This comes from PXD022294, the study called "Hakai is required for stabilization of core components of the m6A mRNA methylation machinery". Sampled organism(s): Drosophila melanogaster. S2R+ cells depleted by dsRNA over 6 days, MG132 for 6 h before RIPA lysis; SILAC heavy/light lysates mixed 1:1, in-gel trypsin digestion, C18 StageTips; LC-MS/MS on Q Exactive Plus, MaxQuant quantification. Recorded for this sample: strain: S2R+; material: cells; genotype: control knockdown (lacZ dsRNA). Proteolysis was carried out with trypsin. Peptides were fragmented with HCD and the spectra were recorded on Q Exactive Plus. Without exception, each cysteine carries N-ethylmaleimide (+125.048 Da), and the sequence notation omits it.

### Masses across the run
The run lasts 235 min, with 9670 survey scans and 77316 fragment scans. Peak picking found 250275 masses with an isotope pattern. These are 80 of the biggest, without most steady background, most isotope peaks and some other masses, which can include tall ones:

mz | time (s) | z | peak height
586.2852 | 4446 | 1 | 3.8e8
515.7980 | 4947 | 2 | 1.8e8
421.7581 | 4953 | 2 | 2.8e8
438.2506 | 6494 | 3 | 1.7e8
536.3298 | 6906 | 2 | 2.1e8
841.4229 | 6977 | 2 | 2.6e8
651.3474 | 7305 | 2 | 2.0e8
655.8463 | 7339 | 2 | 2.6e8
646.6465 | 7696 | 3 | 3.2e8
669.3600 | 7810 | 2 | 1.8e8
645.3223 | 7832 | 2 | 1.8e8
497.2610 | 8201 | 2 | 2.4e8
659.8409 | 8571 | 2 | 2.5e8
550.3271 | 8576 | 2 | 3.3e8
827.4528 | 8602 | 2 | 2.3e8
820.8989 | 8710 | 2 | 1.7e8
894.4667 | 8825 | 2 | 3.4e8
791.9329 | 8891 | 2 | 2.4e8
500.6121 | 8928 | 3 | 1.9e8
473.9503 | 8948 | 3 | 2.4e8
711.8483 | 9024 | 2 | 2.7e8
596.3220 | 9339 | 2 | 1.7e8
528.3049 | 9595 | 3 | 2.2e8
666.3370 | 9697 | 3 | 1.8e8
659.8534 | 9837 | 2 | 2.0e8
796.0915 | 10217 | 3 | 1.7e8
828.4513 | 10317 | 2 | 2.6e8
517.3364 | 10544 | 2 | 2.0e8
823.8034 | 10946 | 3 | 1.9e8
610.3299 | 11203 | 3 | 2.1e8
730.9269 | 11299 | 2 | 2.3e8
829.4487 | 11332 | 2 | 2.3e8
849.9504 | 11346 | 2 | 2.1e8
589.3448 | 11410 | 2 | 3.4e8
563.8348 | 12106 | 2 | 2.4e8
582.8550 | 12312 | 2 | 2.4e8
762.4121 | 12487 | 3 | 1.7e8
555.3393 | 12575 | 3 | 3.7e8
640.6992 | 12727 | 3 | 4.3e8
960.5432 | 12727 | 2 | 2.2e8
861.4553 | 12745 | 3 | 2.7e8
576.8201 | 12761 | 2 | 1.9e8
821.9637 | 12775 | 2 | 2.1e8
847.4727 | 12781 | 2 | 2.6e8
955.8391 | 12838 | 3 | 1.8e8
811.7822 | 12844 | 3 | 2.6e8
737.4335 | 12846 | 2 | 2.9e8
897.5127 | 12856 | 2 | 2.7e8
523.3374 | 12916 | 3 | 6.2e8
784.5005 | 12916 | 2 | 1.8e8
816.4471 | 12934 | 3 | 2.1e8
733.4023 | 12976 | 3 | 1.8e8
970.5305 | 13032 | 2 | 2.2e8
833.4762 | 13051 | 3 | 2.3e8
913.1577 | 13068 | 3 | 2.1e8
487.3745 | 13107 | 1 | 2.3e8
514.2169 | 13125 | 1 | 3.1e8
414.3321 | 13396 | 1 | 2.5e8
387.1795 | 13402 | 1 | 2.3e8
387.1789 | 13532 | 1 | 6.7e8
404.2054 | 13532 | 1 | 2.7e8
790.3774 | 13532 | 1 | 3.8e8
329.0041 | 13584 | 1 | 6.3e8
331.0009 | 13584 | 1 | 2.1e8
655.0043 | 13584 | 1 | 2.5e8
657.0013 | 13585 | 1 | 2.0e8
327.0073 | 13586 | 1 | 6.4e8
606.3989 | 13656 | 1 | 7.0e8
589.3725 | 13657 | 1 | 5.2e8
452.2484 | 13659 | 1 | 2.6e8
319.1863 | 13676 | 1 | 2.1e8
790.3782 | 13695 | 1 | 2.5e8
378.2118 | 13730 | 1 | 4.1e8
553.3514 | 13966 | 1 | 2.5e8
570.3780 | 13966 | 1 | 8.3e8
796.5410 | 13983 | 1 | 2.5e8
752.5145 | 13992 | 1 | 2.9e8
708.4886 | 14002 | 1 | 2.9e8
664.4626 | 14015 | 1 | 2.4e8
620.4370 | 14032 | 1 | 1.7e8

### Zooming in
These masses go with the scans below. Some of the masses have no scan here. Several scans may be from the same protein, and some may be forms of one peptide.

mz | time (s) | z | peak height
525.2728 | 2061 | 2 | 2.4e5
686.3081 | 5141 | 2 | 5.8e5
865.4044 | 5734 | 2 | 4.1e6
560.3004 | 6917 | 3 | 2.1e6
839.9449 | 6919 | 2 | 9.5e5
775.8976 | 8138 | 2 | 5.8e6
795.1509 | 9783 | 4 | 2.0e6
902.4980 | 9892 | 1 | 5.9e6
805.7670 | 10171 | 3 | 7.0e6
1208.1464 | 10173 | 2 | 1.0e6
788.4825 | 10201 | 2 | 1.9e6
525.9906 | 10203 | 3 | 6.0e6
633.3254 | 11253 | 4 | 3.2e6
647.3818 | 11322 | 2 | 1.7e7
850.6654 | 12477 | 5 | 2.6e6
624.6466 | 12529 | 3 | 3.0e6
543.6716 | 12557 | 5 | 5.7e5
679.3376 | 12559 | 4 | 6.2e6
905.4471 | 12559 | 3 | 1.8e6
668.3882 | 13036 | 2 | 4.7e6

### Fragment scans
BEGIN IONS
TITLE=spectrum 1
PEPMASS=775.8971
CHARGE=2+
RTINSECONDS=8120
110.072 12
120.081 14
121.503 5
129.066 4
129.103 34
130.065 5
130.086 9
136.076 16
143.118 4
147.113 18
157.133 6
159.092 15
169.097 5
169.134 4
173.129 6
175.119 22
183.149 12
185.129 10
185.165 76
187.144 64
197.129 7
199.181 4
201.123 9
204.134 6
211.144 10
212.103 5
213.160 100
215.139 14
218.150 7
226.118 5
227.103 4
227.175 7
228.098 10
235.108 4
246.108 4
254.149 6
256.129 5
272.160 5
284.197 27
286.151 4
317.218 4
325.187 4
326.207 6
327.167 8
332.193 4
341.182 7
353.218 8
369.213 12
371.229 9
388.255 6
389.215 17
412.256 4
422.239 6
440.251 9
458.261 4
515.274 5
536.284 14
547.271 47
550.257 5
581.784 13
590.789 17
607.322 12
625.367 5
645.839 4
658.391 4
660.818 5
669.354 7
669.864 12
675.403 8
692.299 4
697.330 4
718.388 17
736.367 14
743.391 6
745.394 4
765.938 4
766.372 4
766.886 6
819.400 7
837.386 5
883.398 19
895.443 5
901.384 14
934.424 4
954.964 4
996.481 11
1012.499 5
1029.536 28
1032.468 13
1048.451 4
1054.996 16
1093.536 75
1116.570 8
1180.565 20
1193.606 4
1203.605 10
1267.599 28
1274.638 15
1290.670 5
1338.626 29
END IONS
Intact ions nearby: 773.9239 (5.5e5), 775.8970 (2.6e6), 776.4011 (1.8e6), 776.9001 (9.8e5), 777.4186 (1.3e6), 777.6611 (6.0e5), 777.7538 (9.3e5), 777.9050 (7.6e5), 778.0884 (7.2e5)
What it could be:
- VLASSPIM(ox)EAFGNAK | 99%
From: Dilute class unconventional myosin, isoform C (didum, A1Z6Z8)
Matched peaks:
120.081 Imm-F
129.103 y1-H2O
130.086 y1-NH3
147.113 y1
157.133 int(LA-CO)
183.149 int(PI-CO)
185.129 int(LA)
185.165 a2
201.123 y2-NH3
211.144 int(PI)
213.160 b2
218.150 y2
228.098 int(ASS-H2O)
246.108 int(ASS)
254.149 int(LAS-H2O)
272.160 int(LAS)
284.197 b3
332.193 y3
353.218 b4-H2O
371.229 b4
389.215 y4
440.251 b5-H2O
458.261 b5
515.274 y10-CH4SO 2+
536.284 y5
547.271 y10 2+
581.784 y11-H2O 2+
590.789 y11 2+
607.322 y6
660.818 y13-H2O 2+
736.367 y7
766.886 parent-H2O 2+
819.400 y8-CH4SO
883.398 y8
996.481 y9
1029.536 y10-CH4SO
1093.536 y10
1116.570 y11-CH4SO
1180.565 y11
1203.605 y12-CH4SO
1267.599 y12
1274.638 y13-CH4SO
1338.626 y13

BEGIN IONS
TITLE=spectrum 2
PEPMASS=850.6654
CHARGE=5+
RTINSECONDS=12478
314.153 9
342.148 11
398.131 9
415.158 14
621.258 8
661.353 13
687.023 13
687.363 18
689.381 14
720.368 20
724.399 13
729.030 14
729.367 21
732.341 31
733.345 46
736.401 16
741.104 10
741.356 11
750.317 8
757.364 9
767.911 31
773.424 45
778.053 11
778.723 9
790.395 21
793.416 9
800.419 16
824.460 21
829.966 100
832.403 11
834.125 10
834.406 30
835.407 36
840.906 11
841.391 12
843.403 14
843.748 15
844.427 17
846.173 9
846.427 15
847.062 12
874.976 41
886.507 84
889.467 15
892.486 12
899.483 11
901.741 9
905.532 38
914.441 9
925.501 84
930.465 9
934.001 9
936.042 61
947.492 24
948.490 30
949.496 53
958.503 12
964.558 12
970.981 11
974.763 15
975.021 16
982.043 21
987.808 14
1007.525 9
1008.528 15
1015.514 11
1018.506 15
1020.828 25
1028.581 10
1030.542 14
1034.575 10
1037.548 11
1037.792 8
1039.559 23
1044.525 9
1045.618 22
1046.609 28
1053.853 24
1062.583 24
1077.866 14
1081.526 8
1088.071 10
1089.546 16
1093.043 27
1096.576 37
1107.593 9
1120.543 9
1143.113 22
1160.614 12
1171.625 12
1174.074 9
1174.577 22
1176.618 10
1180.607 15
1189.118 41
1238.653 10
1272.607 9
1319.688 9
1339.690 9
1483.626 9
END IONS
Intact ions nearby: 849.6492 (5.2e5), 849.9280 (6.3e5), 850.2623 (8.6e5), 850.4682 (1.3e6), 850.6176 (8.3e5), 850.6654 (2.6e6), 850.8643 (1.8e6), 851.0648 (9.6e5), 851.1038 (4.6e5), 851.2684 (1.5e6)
What it could be:
- LKADGSDLPPLRNPAILVGQNDLTTLSYLHEPGVLHNLR selected as M+2 | 99%
From: Dilute class unconventional myosin, isoform C (didum, A1Z6Z8)
Matched peaks:
415.158 int(GQND)
689.381 b13 2+
724.399 y12 2+
767.911 y13 2+
773.424 b15 2+
800.419 b8
824.460 y14 2+
829.966 b16 2+
874.976 y15 2+
886.507 b17 2+
905.532 y8
925.501 y16 2+
936.042 b18 2+
964.558 b19 2+
982.043 y17 2+
1028.581 b20 2+
1030.542 y18-H2O 2+
1034.575 y9
1039.559 y18 2+
1062.583 parent 4+
1088.071 y19-NH3 2+
1096.576 y19 2+
1143.113 b22 2+
1160.614 y20 2+
1171.625 y10
1180.607 y21-NH3 2+
1189.118 y21 2+
1238.653 y22 2+

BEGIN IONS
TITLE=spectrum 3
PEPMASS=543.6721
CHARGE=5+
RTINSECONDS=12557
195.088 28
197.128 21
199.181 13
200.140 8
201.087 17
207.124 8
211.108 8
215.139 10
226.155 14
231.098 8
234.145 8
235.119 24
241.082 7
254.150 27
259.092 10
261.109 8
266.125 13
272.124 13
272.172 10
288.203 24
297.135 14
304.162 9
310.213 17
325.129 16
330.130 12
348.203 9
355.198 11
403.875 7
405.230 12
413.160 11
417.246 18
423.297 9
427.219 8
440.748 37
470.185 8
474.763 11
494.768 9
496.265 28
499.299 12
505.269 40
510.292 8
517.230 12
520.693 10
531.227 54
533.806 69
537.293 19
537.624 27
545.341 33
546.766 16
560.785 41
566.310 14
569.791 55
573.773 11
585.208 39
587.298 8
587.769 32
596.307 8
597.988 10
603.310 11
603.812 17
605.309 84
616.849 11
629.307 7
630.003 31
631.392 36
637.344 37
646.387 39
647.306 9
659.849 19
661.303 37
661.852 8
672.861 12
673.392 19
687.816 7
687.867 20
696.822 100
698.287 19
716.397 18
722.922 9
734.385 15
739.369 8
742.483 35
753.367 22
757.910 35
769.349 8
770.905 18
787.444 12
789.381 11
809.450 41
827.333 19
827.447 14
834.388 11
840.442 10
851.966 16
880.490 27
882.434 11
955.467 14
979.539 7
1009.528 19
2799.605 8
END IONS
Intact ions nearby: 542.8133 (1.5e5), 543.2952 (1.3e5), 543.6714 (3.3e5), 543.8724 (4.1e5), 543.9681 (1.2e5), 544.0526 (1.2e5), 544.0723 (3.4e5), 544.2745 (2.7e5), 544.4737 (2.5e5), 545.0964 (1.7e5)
What it could be:
- GHAM(ox)GDLEPHIFALAEEAYTKLER | 99%
From: Dilute class unconventional myosin, isoform C (didum, A1Z6Z8)
Matched peaks:
195.088 b2
201.087 int(AE)
207.124 int(PH-CO)
231.098 int(EE-CO)
235.119 int(PH)
241.082 int(EE-H2O)
259.092 int(EE)
266.125 b3
304.162 y2
330.130 int(AEE)
348.203 int(PHI)
403.875 y10 3+
405.230 y6 2+
413.160 b4
417.246 y3
440.748 y7 2+
470.185 b5
496.265 y8-H2O 2+
505.269 y8 2+
531.227 b10 2+
545.341 y4
560.785 y9-H2O 2+
566.310 int(PHIFA)
569.791 y9 2+
585.208 b6
587.769 b11 2+
596.307 y10-H2O 2+
605.309 y10 2+
630.003 y16 3+
646.387 y5
661.303 b12 2+
661.852 y11 2+
687.816 b13-H2O 2+
696.822 b13 2+
698.287 b7
753.367 b14 2+
770.905 y13 2+
809.450 y6
827.333 b8
827.447 y14 2+
880.490 y7
1009.528 y8

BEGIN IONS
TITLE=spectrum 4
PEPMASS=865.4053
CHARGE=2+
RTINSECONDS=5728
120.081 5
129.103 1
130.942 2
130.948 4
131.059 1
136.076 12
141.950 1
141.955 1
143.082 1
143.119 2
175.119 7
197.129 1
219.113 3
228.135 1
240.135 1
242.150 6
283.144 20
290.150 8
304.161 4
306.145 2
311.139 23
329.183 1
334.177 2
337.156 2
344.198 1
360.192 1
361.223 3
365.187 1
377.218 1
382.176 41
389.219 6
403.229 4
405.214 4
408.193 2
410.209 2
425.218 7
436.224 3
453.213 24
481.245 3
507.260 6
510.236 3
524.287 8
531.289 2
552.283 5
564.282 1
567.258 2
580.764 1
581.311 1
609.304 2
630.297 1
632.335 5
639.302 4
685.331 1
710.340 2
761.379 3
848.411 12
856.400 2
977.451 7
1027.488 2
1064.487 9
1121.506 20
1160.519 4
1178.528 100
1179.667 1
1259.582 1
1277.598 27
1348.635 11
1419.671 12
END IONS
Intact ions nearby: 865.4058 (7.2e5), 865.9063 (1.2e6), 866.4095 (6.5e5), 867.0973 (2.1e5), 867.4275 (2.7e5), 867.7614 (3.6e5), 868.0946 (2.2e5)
What it could be:
- YFAAVGGSESETQVER | 99%
From: Dilute class unconventional myosin, isoform C (didum, A1Z6Z8)
Matched peaks:
120.081 Imm-F
136.076 Imm-Y
143.082 int(AA)
175.119 y1
219.113 int(FA)
228.135 int(QV)
242.150 int(AAV)
283.144 a2
290.150 int(FAA)
304.161 y2
311.139 b2
329.183 int(TQV)
382.176 b3
389.219 int(FAAV)
403.229 y3
425.218 a4
453.213 b4
524.287 a5
531.289 y4
552.283 b5
580.764 y11-H2O 2+
581.311 a6
609.304 b6
630.297 y12-H2O 2+
632.335 y5
639.302 y12 2+
710.340 y14 2+
761.379 y6
848.411 y7
856.400 parent-H2O 2+
977.451 y8
1064.487 y9
1121.506 y10
1160.519 y11-H2O
1178.528 y11
1259.582 y12-H2O
1277.598 y12
1348.635 y13
1419.671 y14

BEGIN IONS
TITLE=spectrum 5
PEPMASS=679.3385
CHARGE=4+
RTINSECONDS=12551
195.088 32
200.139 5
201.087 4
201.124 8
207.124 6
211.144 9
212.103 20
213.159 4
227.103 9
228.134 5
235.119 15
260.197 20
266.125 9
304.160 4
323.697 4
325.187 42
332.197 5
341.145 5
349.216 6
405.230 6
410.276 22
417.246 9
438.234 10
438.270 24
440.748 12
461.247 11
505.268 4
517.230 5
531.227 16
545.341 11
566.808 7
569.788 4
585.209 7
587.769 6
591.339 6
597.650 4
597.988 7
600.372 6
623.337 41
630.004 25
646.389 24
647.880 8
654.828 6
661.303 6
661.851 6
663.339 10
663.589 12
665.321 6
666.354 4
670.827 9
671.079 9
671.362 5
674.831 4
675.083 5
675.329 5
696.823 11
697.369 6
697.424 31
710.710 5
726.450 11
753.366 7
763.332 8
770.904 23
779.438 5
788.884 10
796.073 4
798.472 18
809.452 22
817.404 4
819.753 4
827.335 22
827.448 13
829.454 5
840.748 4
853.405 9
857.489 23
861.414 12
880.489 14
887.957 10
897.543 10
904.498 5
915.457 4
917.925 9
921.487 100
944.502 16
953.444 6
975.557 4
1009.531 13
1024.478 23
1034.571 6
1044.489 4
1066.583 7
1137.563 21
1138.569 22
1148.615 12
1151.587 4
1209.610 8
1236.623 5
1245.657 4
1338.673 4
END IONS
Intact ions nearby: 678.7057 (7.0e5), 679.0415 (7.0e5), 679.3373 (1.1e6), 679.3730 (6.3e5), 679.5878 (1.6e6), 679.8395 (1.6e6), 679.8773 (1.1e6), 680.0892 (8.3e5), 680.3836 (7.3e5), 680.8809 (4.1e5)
The same neutral mass as scan 3, at another charge and at about the same time. Shared peaks include scan 3's y7 2+, y8, y8 2+, y9 2+, y11 2+, y13 2+, y14 2+ and y16 3+.
What it could be:
- GHAM(ox)GDLEPHIFALAEEAYTKLER | 99%
From: Dilute class unconventional myosin, isoform C (didum, A1Z6Z8)
Matched peaks:
195.088 b2
266.125 b3
304.160 y2
323.697 y5 2+
332.197 int(IFA)
405.230 y6 2+
417.246 y3
440.748 y7 2+
505.268 y8 2+
531.227 b10 2+
545.341 y4
569.788 y9 2+
585.209 b6
587.769 b11 2+
597.650 y15 3+
597.988 y15 3+ 13C
630.004 y16 3+
646.389 y5
661.303 b12 2+
661.851 y11 2+
663.339 parent-CH4SO 4+
663.589 parent-CH4SO 4+ 13C
674.831 parent-H2O 4+
675.083 parent-NH3 4+
675.329 parent-NH3 4+ 13C
696.823 b13 2+
697.369 y12 2+
710.710 y18 3+
753.366 b14 2+
763.332 b8-CH4SO
770.904 y13 2+
788.884 b15 2+
809.452 y6
827.335 b8
827.448 y14 2+
840.748 y22 3+
853.405 b16 2+
880.489 y7
917.925 b17 2+
944.502 y16 2+
953.444 b18 2+
1009.531 y8
1138.569 y9
1151.587 y20 2+
1209.610 y10

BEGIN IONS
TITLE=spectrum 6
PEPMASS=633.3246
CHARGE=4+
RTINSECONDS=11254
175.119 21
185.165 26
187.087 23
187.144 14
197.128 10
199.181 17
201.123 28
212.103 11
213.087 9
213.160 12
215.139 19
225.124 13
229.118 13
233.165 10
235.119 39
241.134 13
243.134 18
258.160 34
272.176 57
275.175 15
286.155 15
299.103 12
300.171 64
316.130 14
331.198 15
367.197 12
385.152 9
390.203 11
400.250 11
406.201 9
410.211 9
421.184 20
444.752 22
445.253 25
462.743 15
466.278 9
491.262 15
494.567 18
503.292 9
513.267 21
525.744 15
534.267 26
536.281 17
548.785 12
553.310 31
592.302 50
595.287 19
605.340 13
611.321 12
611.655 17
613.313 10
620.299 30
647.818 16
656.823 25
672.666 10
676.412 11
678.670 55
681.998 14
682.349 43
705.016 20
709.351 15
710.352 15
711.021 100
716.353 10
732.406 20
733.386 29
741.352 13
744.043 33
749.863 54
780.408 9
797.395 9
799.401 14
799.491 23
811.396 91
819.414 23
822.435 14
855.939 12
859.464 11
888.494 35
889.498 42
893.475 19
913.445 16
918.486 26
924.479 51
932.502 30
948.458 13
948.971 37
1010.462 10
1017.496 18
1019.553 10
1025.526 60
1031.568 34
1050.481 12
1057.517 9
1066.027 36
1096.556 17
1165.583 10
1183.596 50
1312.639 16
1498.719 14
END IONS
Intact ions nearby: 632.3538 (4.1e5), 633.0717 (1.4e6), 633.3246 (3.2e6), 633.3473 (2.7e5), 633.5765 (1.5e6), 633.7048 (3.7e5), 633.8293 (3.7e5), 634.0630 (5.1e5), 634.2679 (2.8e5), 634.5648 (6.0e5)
What it could be:
- IWVPHADLVWESATLEESYRK selected as M+1 | 99%
From: Dilute class unconventional myosin, isoform C (didum, A1Z6Z8)
Matched peaks:
185.165 int(LV-CO)
187.144 int(TL-CO)
197.128 int(VP)
201.123 int(DL-CO)
213.160 int(LV)
215.139 int(TL)
225.124 int(LE-H2O)
229.118 int(DL)
235.119 int(PH)
243.134 int(LE)
258.160 int(WV-CO)
272.176 a2
286.155 int(WV)
300.171 b2
316.130 int(WE)
406.201 y6 2+
410.211 b7 2+
421.184 int(PHAD)
462.743 y7 2+
466.278 y3
513.267 y8 2+
534.267 int(PHADL)
536.281 y4-NH3
548.785 y9 2+
553.310 y4
592.302 y10 2+
647.818 y11-H2O 2+
656.823 y11 2+
678.670 y17 3+
682.349 y5
711.021 y18 3+
741.352 y12-NH3 2+
744.043 y19 3+
749.863 y12 2+
799.401 y13 2+
811.396 y6
819.414 b7
855.939 y14 2+
913.445 y15 2+
924.479 y7
932.502 b8
948.971 y16 2+
1017.496 y17 2+
1025.526 y8
1031.568 b9
1057.517 y18-NH3 2+
1066.027 y18 2+
1096.556 y9
1165.583 y10-H2O
1183.596 y10
1312.639 y11
1498.719 y12

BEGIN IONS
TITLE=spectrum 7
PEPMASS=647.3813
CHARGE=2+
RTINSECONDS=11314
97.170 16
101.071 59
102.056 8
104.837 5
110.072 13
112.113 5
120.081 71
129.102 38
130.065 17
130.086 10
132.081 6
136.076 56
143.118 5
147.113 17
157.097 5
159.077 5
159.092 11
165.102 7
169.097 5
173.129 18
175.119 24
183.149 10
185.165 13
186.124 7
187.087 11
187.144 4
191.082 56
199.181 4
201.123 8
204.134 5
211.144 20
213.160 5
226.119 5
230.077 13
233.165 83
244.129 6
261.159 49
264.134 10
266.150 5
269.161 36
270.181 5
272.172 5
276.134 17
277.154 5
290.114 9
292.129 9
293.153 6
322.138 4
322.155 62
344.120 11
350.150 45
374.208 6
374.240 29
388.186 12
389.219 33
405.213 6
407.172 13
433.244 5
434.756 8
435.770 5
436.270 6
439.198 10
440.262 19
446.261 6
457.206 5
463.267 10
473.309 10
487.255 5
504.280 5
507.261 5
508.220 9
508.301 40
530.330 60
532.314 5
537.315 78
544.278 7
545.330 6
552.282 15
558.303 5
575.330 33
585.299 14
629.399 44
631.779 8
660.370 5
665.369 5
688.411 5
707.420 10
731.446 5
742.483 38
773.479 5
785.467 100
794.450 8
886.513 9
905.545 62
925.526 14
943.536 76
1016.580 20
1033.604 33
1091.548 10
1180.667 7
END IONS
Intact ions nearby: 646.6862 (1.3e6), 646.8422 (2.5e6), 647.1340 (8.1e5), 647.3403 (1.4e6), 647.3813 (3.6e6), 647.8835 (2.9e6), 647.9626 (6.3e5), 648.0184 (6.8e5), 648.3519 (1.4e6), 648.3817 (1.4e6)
What it could be:
- LFQYIVGVLNK | 99%
From: Dilute class unconventional myosin, isoform C (didum, A1Z6Z8)
Matched peaks:
101.071 Imm-Q
120.081 Imm-F
129.102 y1-H2O
130.086 y1-NH3
136.076 Imm-Y
147.113 y1
233.165 a2
244.129 y2-NH3
261.159 b2
270.181 int(IVG)
374.240 y3
389.219 b3
405.213 int(QYI)
433.244 int(YIVG)
439.198 int(FQY)
473.309 y4
504.280 int(QYIV)
530.330 y5
552.282 b4
629.399 y6
665.369 b5
742.483 y7
905.545 y8
1016.580 b9-NH3
1033.604 b9
1180.667 y10

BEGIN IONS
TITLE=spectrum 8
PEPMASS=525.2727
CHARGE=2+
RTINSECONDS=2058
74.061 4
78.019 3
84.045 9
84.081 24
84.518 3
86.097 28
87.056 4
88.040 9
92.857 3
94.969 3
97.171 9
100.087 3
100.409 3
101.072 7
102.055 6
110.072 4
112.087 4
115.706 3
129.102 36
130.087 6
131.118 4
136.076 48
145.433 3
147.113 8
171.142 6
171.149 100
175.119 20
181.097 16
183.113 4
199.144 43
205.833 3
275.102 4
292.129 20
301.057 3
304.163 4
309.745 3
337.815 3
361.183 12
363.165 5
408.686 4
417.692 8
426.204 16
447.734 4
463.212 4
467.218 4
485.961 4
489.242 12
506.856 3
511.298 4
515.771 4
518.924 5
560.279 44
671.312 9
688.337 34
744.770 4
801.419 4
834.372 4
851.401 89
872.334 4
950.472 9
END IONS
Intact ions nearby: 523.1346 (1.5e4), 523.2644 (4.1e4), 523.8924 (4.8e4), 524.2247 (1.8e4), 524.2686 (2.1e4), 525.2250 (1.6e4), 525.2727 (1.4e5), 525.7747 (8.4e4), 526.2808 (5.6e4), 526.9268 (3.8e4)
What it could be:
- VVYQAQGER | 99%
From: Dilute class unconventional myosin, isoform C (didum, A1Z6Z8)
Matched peaks:
84.045 Imm-E-H2O
101.072 Imm-Q
102.055 Imm-E
112.087 Imm-R-NH3
136.076 Imm-Y
171.149 a2
175.119 y1
199.144 b2
292.129 int(YQ)
304.163 y2
361.183 y3
363.165 int(YQA)
417.692 y7-NH3 2+
426.204 y7 2+
489.242 y4
560.279 y5
671.312 y6-NH3
688.337 y6
834.372 y7-NH3
851.401 y7
950.472 y8

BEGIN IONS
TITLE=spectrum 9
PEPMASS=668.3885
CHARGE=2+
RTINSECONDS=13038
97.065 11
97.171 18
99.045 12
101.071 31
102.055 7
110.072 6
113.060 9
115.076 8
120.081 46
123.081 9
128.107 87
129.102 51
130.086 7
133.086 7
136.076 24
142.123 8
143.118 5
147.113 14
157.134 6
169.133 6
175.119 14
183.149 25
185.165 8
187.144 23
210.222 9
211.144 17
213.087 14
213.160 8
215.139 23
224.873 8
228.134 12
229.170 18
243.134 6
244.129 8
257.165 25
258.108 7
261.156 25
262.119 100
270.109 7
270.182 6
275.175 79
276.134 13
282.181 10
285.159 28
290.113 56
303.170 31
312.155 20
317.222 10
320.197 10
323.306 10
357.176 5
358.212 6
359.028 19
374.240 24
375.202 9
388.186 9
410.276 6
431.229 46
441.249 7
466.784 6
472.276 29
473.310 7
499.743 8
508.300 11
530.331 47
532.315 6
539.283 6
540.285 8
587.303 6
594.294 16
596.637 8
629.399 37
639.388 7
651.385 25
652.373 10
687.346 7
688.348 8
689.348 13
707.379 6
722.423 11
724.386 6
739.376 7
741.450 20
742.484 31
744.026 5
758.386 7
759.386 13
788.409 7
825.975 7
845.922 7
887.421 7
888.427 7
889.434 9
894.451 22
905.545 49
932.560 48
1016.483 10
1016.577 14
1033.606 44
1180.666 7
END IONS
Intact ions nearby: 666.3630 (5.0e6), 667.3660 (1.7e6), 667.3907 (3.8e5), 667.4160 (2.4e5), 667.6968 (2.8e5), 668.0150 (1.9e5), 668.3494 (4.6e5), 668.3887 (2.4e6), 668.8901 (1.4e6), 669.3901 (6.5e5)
Against scan 7, this peptide measures about 42.01 Da heavier. Shared peaks include that scan's y1, y3, y4, y5, y6, y7, y8 and y10. Moved by the same mass: that scan's b2 to 303.170, b3 to 431.229, b4 to 594.294, b5 to 707.379.
What it could be:
- (ac)-LFQYIVGVLNK | 85%
From: Dilute class unconventional myosin, isoform C (didum, A1Z6Z8)
Matched peaks:
101.071 Imm-Q
120.081 Imm-F
128.107 a1
129.102 y1-H2O
130.086 y1-NH3
136.076 Imm-Y
147.113 y1
244.129 y2-NH3
261.156 y2
270.182 int(IVG)
275.175 a2
285.159 b2-H2O
303.170 b2
374.240 y3
431.229 b3
473.310 y4
530.331 y5
594.294 b4
629.399 y6
707.379 b5
742.484 y7
905.545 y8
1016.577 y9-NH3
1033.606 y9
1180.666 y10

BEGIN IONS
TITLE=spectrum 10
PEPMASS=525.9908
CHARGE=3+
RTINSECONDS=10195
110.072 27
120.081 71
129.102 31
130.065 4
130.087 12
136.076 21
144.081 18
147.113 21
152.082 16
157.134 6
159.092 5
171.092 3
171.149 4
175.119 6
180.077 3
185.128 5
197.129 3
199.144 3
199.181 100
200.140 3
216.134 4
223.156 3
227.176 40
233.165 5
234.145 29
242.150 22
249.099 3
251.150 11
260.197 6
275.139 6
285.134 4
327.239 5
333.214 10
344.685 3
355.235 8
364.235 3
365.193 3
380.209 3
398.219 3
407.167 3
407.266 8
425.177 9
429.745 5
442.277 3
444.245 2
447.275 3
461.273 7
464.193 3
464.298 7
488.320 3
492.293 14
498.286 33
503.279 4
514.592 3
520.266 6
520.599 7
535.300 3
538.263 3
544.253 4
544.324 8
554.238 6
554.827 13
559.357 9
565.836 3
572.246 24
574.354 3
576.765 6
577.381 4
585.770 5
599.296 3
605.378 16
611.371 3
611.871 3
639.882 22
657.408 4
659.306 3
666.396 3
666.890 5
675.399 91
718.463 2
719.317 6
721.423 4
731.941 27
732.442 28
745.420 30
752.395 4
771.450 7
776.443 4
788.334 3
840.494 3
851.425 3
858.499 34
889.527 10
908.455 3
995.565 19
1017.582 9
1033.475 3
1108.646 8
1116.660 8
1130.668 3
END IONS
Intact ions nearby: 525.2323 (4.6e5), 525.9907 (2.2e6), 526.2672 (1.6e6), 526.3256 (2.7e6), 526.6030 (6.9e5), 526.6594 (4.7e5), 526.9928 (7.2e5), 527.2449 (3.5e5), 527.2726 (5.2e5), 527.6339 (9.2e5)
What it could be:
- ILAGILHLGNIQVSK | 99%
From: Dilute class unconventional myosin, isoform C (didum, A1Z6Z8)
Matched peaks:
110.072 Imm-H
129.102 y1-H2O
130.087 y1-NH3
147.113 y1
157.134 int(LA-CO)
185.128 int(LA)
199.181 a2
216.134 y2-H2O
223.156 int(LH-CO)
227.176 b2
234.145 y2
242.150 int(IQ)
251.150 int(LH)
327.239 a4
333.214 y3
355.235 b4
364.235 int(ILH)
444.245 y4-NH3
461.273 y4
498.286 y9 2+
554.827 y10 2+
574.354 y5
611.371 y11 2+
611.871 y11 2+ 13C
639.882 y12 2+
666.396 y13-H2O 2+
666.890 y13-NH3 2+
675.399 y13 2+
718.463 b7
731.941 y14 2+
732.442 y14 2+ 13C
745.420 y7
840.494 y8-H2O
858.499 y8
995.565 y9
1108.646 y10

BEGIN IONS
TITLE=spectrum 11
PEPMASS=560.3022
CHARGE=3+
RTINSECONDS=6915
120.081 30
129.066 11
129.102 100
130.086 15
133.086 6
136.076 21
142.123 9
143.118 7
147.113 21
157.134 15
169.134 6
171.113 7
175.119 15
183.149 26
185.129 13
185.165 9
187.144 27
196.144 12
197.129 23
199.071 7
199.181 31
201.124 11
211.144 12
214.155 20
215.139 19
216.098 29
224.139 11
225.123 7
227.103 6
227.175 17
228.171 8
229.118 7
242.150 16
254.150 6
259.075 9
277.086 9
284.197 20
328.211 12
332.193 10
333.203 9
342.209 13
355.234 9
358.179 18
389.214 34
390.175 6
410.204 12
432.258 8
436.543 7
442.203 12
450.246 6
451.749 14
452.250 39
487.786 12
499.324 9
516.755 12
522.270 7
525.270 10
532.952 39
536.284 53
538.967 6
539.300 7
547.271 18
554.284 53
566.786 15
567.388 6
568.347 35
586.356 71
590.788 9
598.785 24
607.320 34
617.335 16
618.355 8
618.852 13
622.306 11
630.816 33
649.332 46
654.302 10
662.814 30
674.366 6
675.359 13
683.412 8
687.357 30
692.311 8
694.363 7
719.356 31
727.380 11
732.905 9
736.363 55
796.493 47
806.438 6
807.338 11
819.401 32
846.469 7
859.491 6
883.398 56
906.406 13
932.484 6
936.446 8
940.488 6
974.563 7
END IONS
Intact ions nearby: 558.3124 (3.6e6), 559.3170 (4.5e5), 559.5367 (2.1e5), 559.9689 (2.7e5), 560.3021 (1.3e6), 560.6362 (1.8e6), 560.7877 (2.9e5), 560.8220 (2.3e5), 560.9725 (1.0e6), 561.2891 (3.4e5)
Compared with scan 1, the neutral mass is about 128.11 Da heavier. Shared peaks include that scan's y3, y4, y5, y6, y7, y8, y10 2+ and y11 2+. Shifted by that mass: scan 1's b4 to 499.324 (b5 here), b5 to 586.356 (b6 here).
What it could be:
- KVLASSPIM(ox)EAFGNAK | 90%
From: Dilute class unconventional myosin, isoform C (didum, A1Z6Z8)
Matched peaks:
120.081 Imm-F
129.102 y1-H2O
130.086 y1-NH3
147.113 y1
201.124 y2-NH3
211.144 b2-NH3
228.171 b2
284.197 int(VLA)
332.193 y3
333.203 b7-H2O 2+
342.209 b7 2+
358.179 int(PIM(ox))
389.214 y4
390.175 int(AFGN)
410.204 y8-CH4SO 2+
442.203 y8 2+
499.324 b5
536.284 y5
538.967 parent-CH4SO 3+
539.300 parent-CH4SO 3+ 13C
547.271 y10 2+
568.347 b6-H2O
586.356 b6
590.788 y11 2+
607.320 y6
683.412 b7
736.363 y7
796.493 b8
819.401 y8-CH4SO
883.398 y8
932.484 y9-CH4SO

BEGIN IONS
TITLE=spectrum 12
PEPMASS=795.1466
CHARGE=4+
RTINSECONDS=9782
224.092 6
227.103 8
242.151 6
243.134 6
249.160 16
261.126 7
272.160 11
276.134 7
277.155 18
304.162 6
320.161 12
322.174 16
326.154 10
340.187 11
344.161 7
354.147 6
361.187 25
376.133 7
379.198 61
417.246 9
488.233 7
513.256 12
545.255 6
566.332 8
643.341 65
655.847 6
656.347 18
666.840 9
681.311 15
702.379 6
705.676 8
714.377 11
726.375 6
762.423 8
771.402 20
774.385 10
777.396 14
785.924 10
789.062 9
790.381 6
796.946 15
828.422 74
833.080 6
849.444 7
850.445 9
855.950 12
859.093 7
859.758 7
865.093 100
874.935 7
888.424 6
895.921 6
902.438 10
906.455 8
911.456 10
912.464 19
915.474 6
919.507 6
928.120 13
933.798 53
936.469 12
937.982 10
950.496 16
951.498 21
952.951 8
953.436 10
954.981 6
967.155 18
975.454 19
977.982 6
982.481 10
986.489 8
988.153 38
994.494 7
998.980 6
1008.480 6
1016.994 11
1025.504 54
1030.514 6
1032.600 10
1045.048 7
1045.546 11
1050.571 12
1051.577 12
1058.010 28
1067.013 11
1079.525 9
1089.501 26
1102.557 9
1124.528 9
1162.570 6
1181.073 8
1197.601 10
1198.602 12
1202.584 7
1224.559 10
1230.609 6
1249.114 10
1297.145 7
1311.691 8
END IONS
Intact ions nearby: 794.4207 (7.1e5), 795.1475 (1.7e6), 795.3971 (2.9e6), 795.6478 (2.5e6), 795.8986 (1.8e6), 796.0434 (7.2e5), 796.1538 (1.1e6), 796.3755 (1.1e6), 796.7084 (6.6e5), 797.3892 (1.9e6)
What it could be:
- SKYPELVLDHQDKFQFLNM(ox)GGAPEIER | 99%
From: Dilute class unconventional myosin, isoform C (didum, A1Z6Z8)
Matched peaks:
304.162 y2
322.174 y5 2+
340.187 int(PEL)
361.187 b3-H2O
379.198 b3
417.246 y3
488.233 y9 2+
513.256 y10-CH4SO 2+
545.255 y10 2+
643.341 y5
655.847 b11 2+
714.377 y6
771.402 y7
777.396 b13 2+
828.422 y8
906.455 b15-NH3 2+
911.456 y9-CH4SO
933.798 y24 3+
975.454 y9
988.153 y25 3+
1025.504 y10-CH4SO
1045.048 b17 2+
1045.546 b17 2+ 13C
1058.010 y18-H2O 2+
1067.013 y18 2+
1089.501 y10
1124.528 y19 2+
1181.073 y20 2+
1198.602 y21-CH4SO 2+
1202.584 y11
1230.609 y21 2+

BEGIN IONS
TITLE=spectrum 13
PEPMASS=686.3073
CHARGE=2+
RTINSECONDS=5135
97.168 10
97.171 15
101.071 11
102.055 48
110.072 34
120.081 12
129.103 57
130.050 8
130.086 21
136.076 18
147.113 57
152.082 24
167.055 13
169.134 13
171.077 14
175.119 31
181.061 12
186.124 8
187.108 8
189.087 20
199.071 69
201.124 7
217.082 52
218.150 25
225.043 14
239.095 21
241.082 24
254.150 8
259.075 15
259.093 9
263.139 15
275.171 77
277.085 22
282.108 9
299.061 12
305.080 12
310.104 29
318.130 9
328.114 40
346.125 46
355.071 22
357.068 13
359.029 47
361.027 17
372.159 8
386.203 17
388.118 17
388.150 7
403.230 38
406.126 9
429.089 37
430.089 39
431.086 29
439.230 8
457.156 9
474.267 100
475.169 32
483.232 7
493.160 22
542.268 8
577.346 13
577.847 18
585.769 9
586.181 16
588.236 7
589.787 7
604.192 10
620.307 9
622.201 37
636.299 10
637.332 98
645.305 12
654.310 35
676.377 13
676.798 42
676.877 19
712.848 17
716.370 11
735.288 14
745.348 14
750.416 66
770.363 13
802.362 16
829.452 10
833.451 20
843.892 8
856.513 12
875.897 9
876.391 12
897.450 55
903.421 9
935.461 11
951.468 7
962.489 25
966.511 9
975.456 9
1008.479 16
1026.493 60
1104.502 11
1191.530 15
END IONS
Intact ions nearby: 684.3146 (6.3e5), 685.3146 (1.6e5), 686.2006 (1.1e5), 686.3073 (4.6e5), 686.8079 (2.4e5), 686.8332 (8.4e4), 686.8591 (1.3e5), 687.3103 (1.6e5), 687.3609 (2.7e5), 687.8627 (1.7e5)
What it could be:
- (ac)-SSEEM(ox)LYAQGAK | 99%
From: Dilute class unconventional myosin, isoform C (didum, A1Z6Z8)
Matched peaks:
101.071 Imm-Q
102.055 a1
129.103 y1-H2O
130.050 b1
130.086 y1-NH3
136.076 Imm-Y
147.113 y1
189.087 a2
199.071 b2-H2O
201.124 y2-NH3
217.082 b2
218.150 y2
241.082 int(EE-H2O)
259.075 int(EM(ox)-H2O)
259.093 int(EE)
275.171 y3
277.085 int(EM(ox))
318.130 a3
328.114 b3-H2O
346.125 b3
386.203 y4-NH3
388.118 int(EEM(ox)-H2O)
403.230 y4
406.126 int(EEM(ox))
457.156 b4-H2O
474.267 y5
475.169 b4
493.160 int(SEEM(ox))
604.192 b5-H2O
620.307 y6-NH3
622.201 b5
637.332 y6
654.310 parent-CH4SO 2+
735.288 b6
750.416 y7
833.451 y8-CH4SO
897.450 y8
962.489 y9-CH4SO
1008.479 y9-H2O
1026.493 y9

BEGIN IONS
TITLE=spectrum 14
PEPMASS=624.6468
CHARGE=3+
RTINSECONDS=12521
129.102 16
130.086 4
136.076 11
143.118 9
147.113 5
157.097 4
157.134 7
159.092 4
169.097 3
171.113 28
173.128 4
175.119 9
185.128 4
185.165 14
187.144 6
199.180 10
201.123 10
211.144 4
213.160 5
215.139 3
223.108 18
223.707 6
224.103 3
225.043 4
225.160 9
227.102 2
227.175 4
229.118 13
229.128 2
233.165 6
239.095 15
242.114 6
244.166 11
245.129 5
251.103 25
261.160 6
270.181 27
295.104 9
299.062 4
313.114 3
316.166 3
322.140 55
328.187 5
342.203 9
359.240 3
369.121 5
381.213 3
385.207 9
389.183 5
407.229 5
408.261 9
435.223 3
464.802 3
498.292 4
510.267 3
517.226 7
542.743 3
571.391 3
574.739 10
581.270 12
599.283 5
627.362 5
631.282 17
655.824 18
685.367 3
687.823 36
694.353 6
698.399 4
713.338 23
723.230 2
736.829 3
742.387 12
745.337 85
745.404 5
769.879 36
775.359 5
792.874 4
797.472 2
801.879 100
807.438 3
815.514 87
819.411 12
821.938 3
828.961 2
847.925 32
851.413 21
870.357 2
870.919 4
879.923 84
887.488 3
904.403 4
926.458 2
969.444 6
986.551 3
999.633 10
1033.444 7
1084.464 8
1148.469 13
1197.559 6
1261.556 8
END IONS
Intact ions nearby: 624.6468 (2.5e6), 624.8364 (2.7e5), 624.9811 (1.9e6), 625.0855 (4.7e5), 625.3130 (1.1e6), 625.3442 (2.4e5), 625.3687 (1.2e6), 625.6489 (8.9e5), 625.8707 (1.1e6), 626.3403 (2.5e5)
What it could be:
- LGVLDLLDEECRM(ox)PK | 99%
From: Dilute class unconventional myosin, isoform C (didum, A1Z6Z8)
Matched peaks:
129.102 y1-H2O
130.086 y1-NH3
143.118 a2
147.113 y1
157.097 int(GV)
171.113 b2
185.165 int(VL-CO)
199.180 int(LL-CO)
201.123 int(LD-CO)
213.160 int(VL)
227.175 int(LL)
229.118 int(LD)
244.166 y2
270.181 b3
328.187 int(VLD)
342.203 int(LDL)
385.207 int(GVLD)
498.292 b5
517.226 y7 2+
542.743 y8-CH4SO 2+
574.739 y8 2+
599.283 y9-CH4SO 2+
631.282 y9 2+
655.824 y10-CH4SO 2+
687.823 y10 2+
713.338 y11-CH4SO 2+
736.829 y11-NH3 2+
745.337 y11 2+
769.879 y12-CH4SO 2+
775.359 y5
792.874 y12-H2O 2+
801.879 y12 2+
819.411 y13-CH4SO 2+
847.925 y14-CH4SO 2+
851.413 y13 2+
870.919 y14-H2O 2+
879.923 y14 2+
904.403 y6
969.444 y7-CH4SO
1033.444 y7
1148.469 y8
1197.559 y9-CH4SO
1261.556 y9

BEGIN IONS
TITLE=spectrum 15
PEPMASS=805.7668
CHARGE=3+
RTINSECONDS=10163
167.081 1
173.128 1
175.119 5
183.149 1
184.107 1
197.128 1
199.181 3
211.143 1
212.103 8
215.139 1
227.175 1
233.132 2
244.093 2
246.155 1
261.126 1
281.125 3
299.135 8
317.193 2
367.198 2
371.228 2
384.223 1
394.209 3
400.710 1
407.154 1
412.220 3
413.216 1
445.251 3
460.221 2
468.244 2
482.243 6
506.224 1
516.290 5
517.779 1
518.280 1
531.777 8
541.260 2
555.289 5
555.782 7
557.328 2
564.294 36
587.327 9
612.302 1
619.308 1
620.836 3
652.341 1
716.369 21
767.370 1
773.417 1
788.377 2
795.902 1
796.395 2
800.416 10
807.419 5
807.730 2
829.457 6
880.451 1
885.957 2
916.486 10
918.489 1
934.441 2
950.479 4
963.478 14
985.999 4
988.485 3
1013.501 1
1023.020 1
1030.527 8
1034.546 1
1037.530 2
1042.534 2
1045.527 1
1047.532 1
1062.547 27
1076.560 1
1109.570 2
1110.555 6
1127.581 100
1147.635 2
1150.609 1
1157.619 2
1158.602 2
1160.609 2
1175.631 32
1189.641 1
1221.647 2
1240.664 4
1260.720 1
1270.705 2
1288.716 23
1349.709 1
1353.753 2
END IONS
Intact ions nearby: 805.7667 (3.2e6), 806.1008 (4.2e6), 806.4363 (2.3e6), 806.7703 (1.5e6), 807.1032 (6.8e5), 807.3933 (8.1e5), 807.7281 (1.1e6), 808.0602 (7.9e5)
What it could be:
- KIESVNEYVLIPNSIEAAQAAR | 99%
From: Dilute class unconventional myosin, isoform C (didum, A1Z6Z8)
Matched peaks:
175.119 y1
183.149 int(IP-CO)
184.107 int(PN-CO)
199.181 int(LI-CO)
211.143 int(IP)
212.103 int(PN)
227.175 int(LI)
244.093 int(NE)
246.155 y2
281.125 int(PNS-H2O)
299.135 int(PNS)
317.193 y3
371.228 b3
400.710 b7 2+
407.154 int(NEY)
412.220 int(IPNS)
445.251 y4
482.243 b8 2+
506.224 int(VNEY)
516.290 y5
531.777 b9 2+
541.260 int(PNSIE)
555.289 y11-H2O 2+
555.782 y11-NH3 2+
557.328 b5
564.294 y11 2+
587.327 y6
612.302 int(PNSIEA)
620.836 y12 2+
716.369 y7
800.416 b7
829.457 y8
916.486 y9
963.478 b8
1013.501 y10-NH3
1030.527 y10
1034.546 a9
1045.527 b9-NH3
1062.547 b9
1076.560 b20-H2O 2+
1109.570 y11-H2O
1110.555 y11-NH3
1127.581 y11
1147.635 a10
1157.619 b10-H2O
1158.602 b10-NH3
1175.631 b10
1240.664 y12
1260.720 a11
1270.705 b11-H2O
1288.716 b11
1353.753 y13

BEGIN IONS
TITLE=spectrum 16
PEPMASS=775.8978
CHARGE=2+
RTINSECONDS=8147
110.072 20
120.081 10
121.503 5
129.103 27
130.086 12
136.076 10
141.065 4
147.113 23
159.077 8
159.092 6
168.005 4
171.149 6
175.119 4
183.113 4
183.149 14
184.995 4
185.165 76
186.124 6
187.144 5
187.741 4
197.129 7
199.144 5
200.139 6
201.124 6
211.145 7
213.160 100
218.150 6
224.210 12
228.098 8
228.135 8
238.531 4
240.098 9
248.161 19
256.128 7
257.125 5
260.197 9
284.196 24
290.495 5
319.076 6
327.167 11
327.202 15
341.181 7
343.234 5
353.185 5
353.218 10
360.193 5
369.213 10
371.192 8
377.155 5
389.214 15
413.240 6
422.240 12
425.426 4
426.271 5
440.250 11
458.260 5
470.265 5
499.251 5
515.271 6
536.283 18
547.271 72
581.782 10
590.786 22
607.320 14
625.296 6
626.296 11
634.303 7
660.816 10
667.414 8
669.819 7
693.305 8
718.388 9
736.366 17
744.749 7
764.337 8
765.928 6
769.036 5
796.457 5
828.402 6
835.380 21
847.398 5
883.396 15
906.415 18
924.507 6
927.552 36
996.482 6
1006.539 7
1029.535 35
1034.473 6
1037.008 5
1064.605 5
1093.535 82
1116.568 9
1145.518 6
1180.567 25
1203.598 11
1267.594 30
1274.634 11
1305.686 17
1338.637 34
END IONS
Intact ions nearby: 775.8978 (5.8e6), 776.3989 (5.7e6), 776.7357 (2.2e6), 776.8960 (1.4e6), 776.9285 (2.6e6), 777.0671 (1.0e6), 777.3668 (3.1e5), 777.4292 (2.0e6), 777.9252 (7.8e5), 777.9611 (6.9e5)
The same precursor as scan 1 and at about the same time. The peaks in common include scan 1's y8, y9, y10, y10 2+, y11, y11 2+, y12 and y13.
What it could be:
- VLASSPIM(ox)EAFGNAK | 99%
From: Dilute class unconventional myosin, isoform C (didum, A1Z6Z8)
Matched peaks:
120.081 Imm-F
129.103 y1-H2O
130.086 y1-NH3
141.065 int(AS-H2O)
147.113 y1
159.077 int(AS)
183.149 int(PI-CO)
185.165 a2
200.139 y2-H2O
201.124 y2-NH3
211.145 int(PI)
213.160 b2
218.150 y2
284.196 b3
353.218 b4-H2O
389.214 y4
440.250 b5-H2O
458.260 b5
515.271 y10-CH4SO 2+
536.283 y5
547.271 y10 2+
581.782 y11-H2O 2+
590.786 y11 2+
607.320 y6
625.296 y12-H2O 2+
634.303 y12 2+
660.816 y13-H2O 2+
669.819 y13 2+
736.366 y7
883.396 y8
996.482 y9
1029.535 y10-CH4SO
1093.535 y10
1116.568 y11-CH4SO
1180.567 y11
1203.598 y12-CH4SO
1267.594 y12
1274.634 y13-CH4SO
1338.637 y13

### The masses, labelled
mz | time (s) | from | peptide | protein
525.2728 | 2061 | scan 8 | VVYQAQGER | didum
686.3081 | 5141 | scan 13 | (ac)-SSEEM(ox)LYAQGAK | didum
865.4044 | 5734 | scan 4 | YFAAVGGSESETQVER | didum
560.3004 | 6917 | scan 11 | KVLASSPIM(ox)EAFGNAK | didum
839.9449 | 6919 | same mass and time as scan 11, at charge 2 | KVLASSPIM(ox)EAFGNAK | didum
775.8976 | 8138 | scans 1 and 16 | VLASSPIM(ox)EAFGNAK | didum
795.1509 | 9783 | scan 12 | SKYPELVLDHQDKFQFLNM(ox)GGAPEIER | didum
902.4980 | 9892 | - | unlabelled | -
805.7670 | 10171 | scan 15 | KIESVNEYVLIPNSIEAAQAAR | didum
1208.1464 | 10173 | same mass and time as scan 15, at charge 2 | KIESVNEYVLIPNSIEAAQAAR | didum
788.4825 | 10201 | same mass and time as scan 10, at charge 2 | ILAGILHLGNIQVSK | didum
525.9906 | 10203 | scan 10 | ILAGILHLGNIQVSK | didum
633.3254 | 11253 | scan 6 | IWVPHADLVWESATLEESYRK selected as M+1 | didum
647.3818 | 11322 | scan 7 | LFQYIVGVLNK | didum
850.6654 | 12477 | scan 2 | LKADGSDLPPLRNPAILVGQNDLTTLSYLHEPGVLHNLR selected as M+2 | didum
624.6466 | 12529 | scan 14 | LGVLDLLDEECRM(ox)PK | didum
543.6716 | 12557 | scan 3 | GHAM(ox)GDLEPHIFALAEEAYTKLER | didum
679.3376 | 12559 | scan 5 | GHAM(ox)GDLEPHIFALAEEAYTKLER | didum
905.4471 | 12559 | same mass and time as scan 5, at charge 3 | GHAM(ox)GDLEPHIFALAEEAYTKLER | didum
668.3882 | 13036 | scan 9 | (ac)-LFQYIVGVLNK | didum

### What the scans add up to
- Scans 1, 2, 3, 4, 5, 6, 7, 8, 9, 10, 11, 12, 13, 14, 15 and 16: 13 peptides of Dilute class unconventional myosin, isoform C (didum, A1Z6Z8). These scans cover residues 2-34, 53-91, 130-153, 180-211, 253-261, 274-300, 330-344, 389-410, 421-431 and 513-527 of its 1800 residues.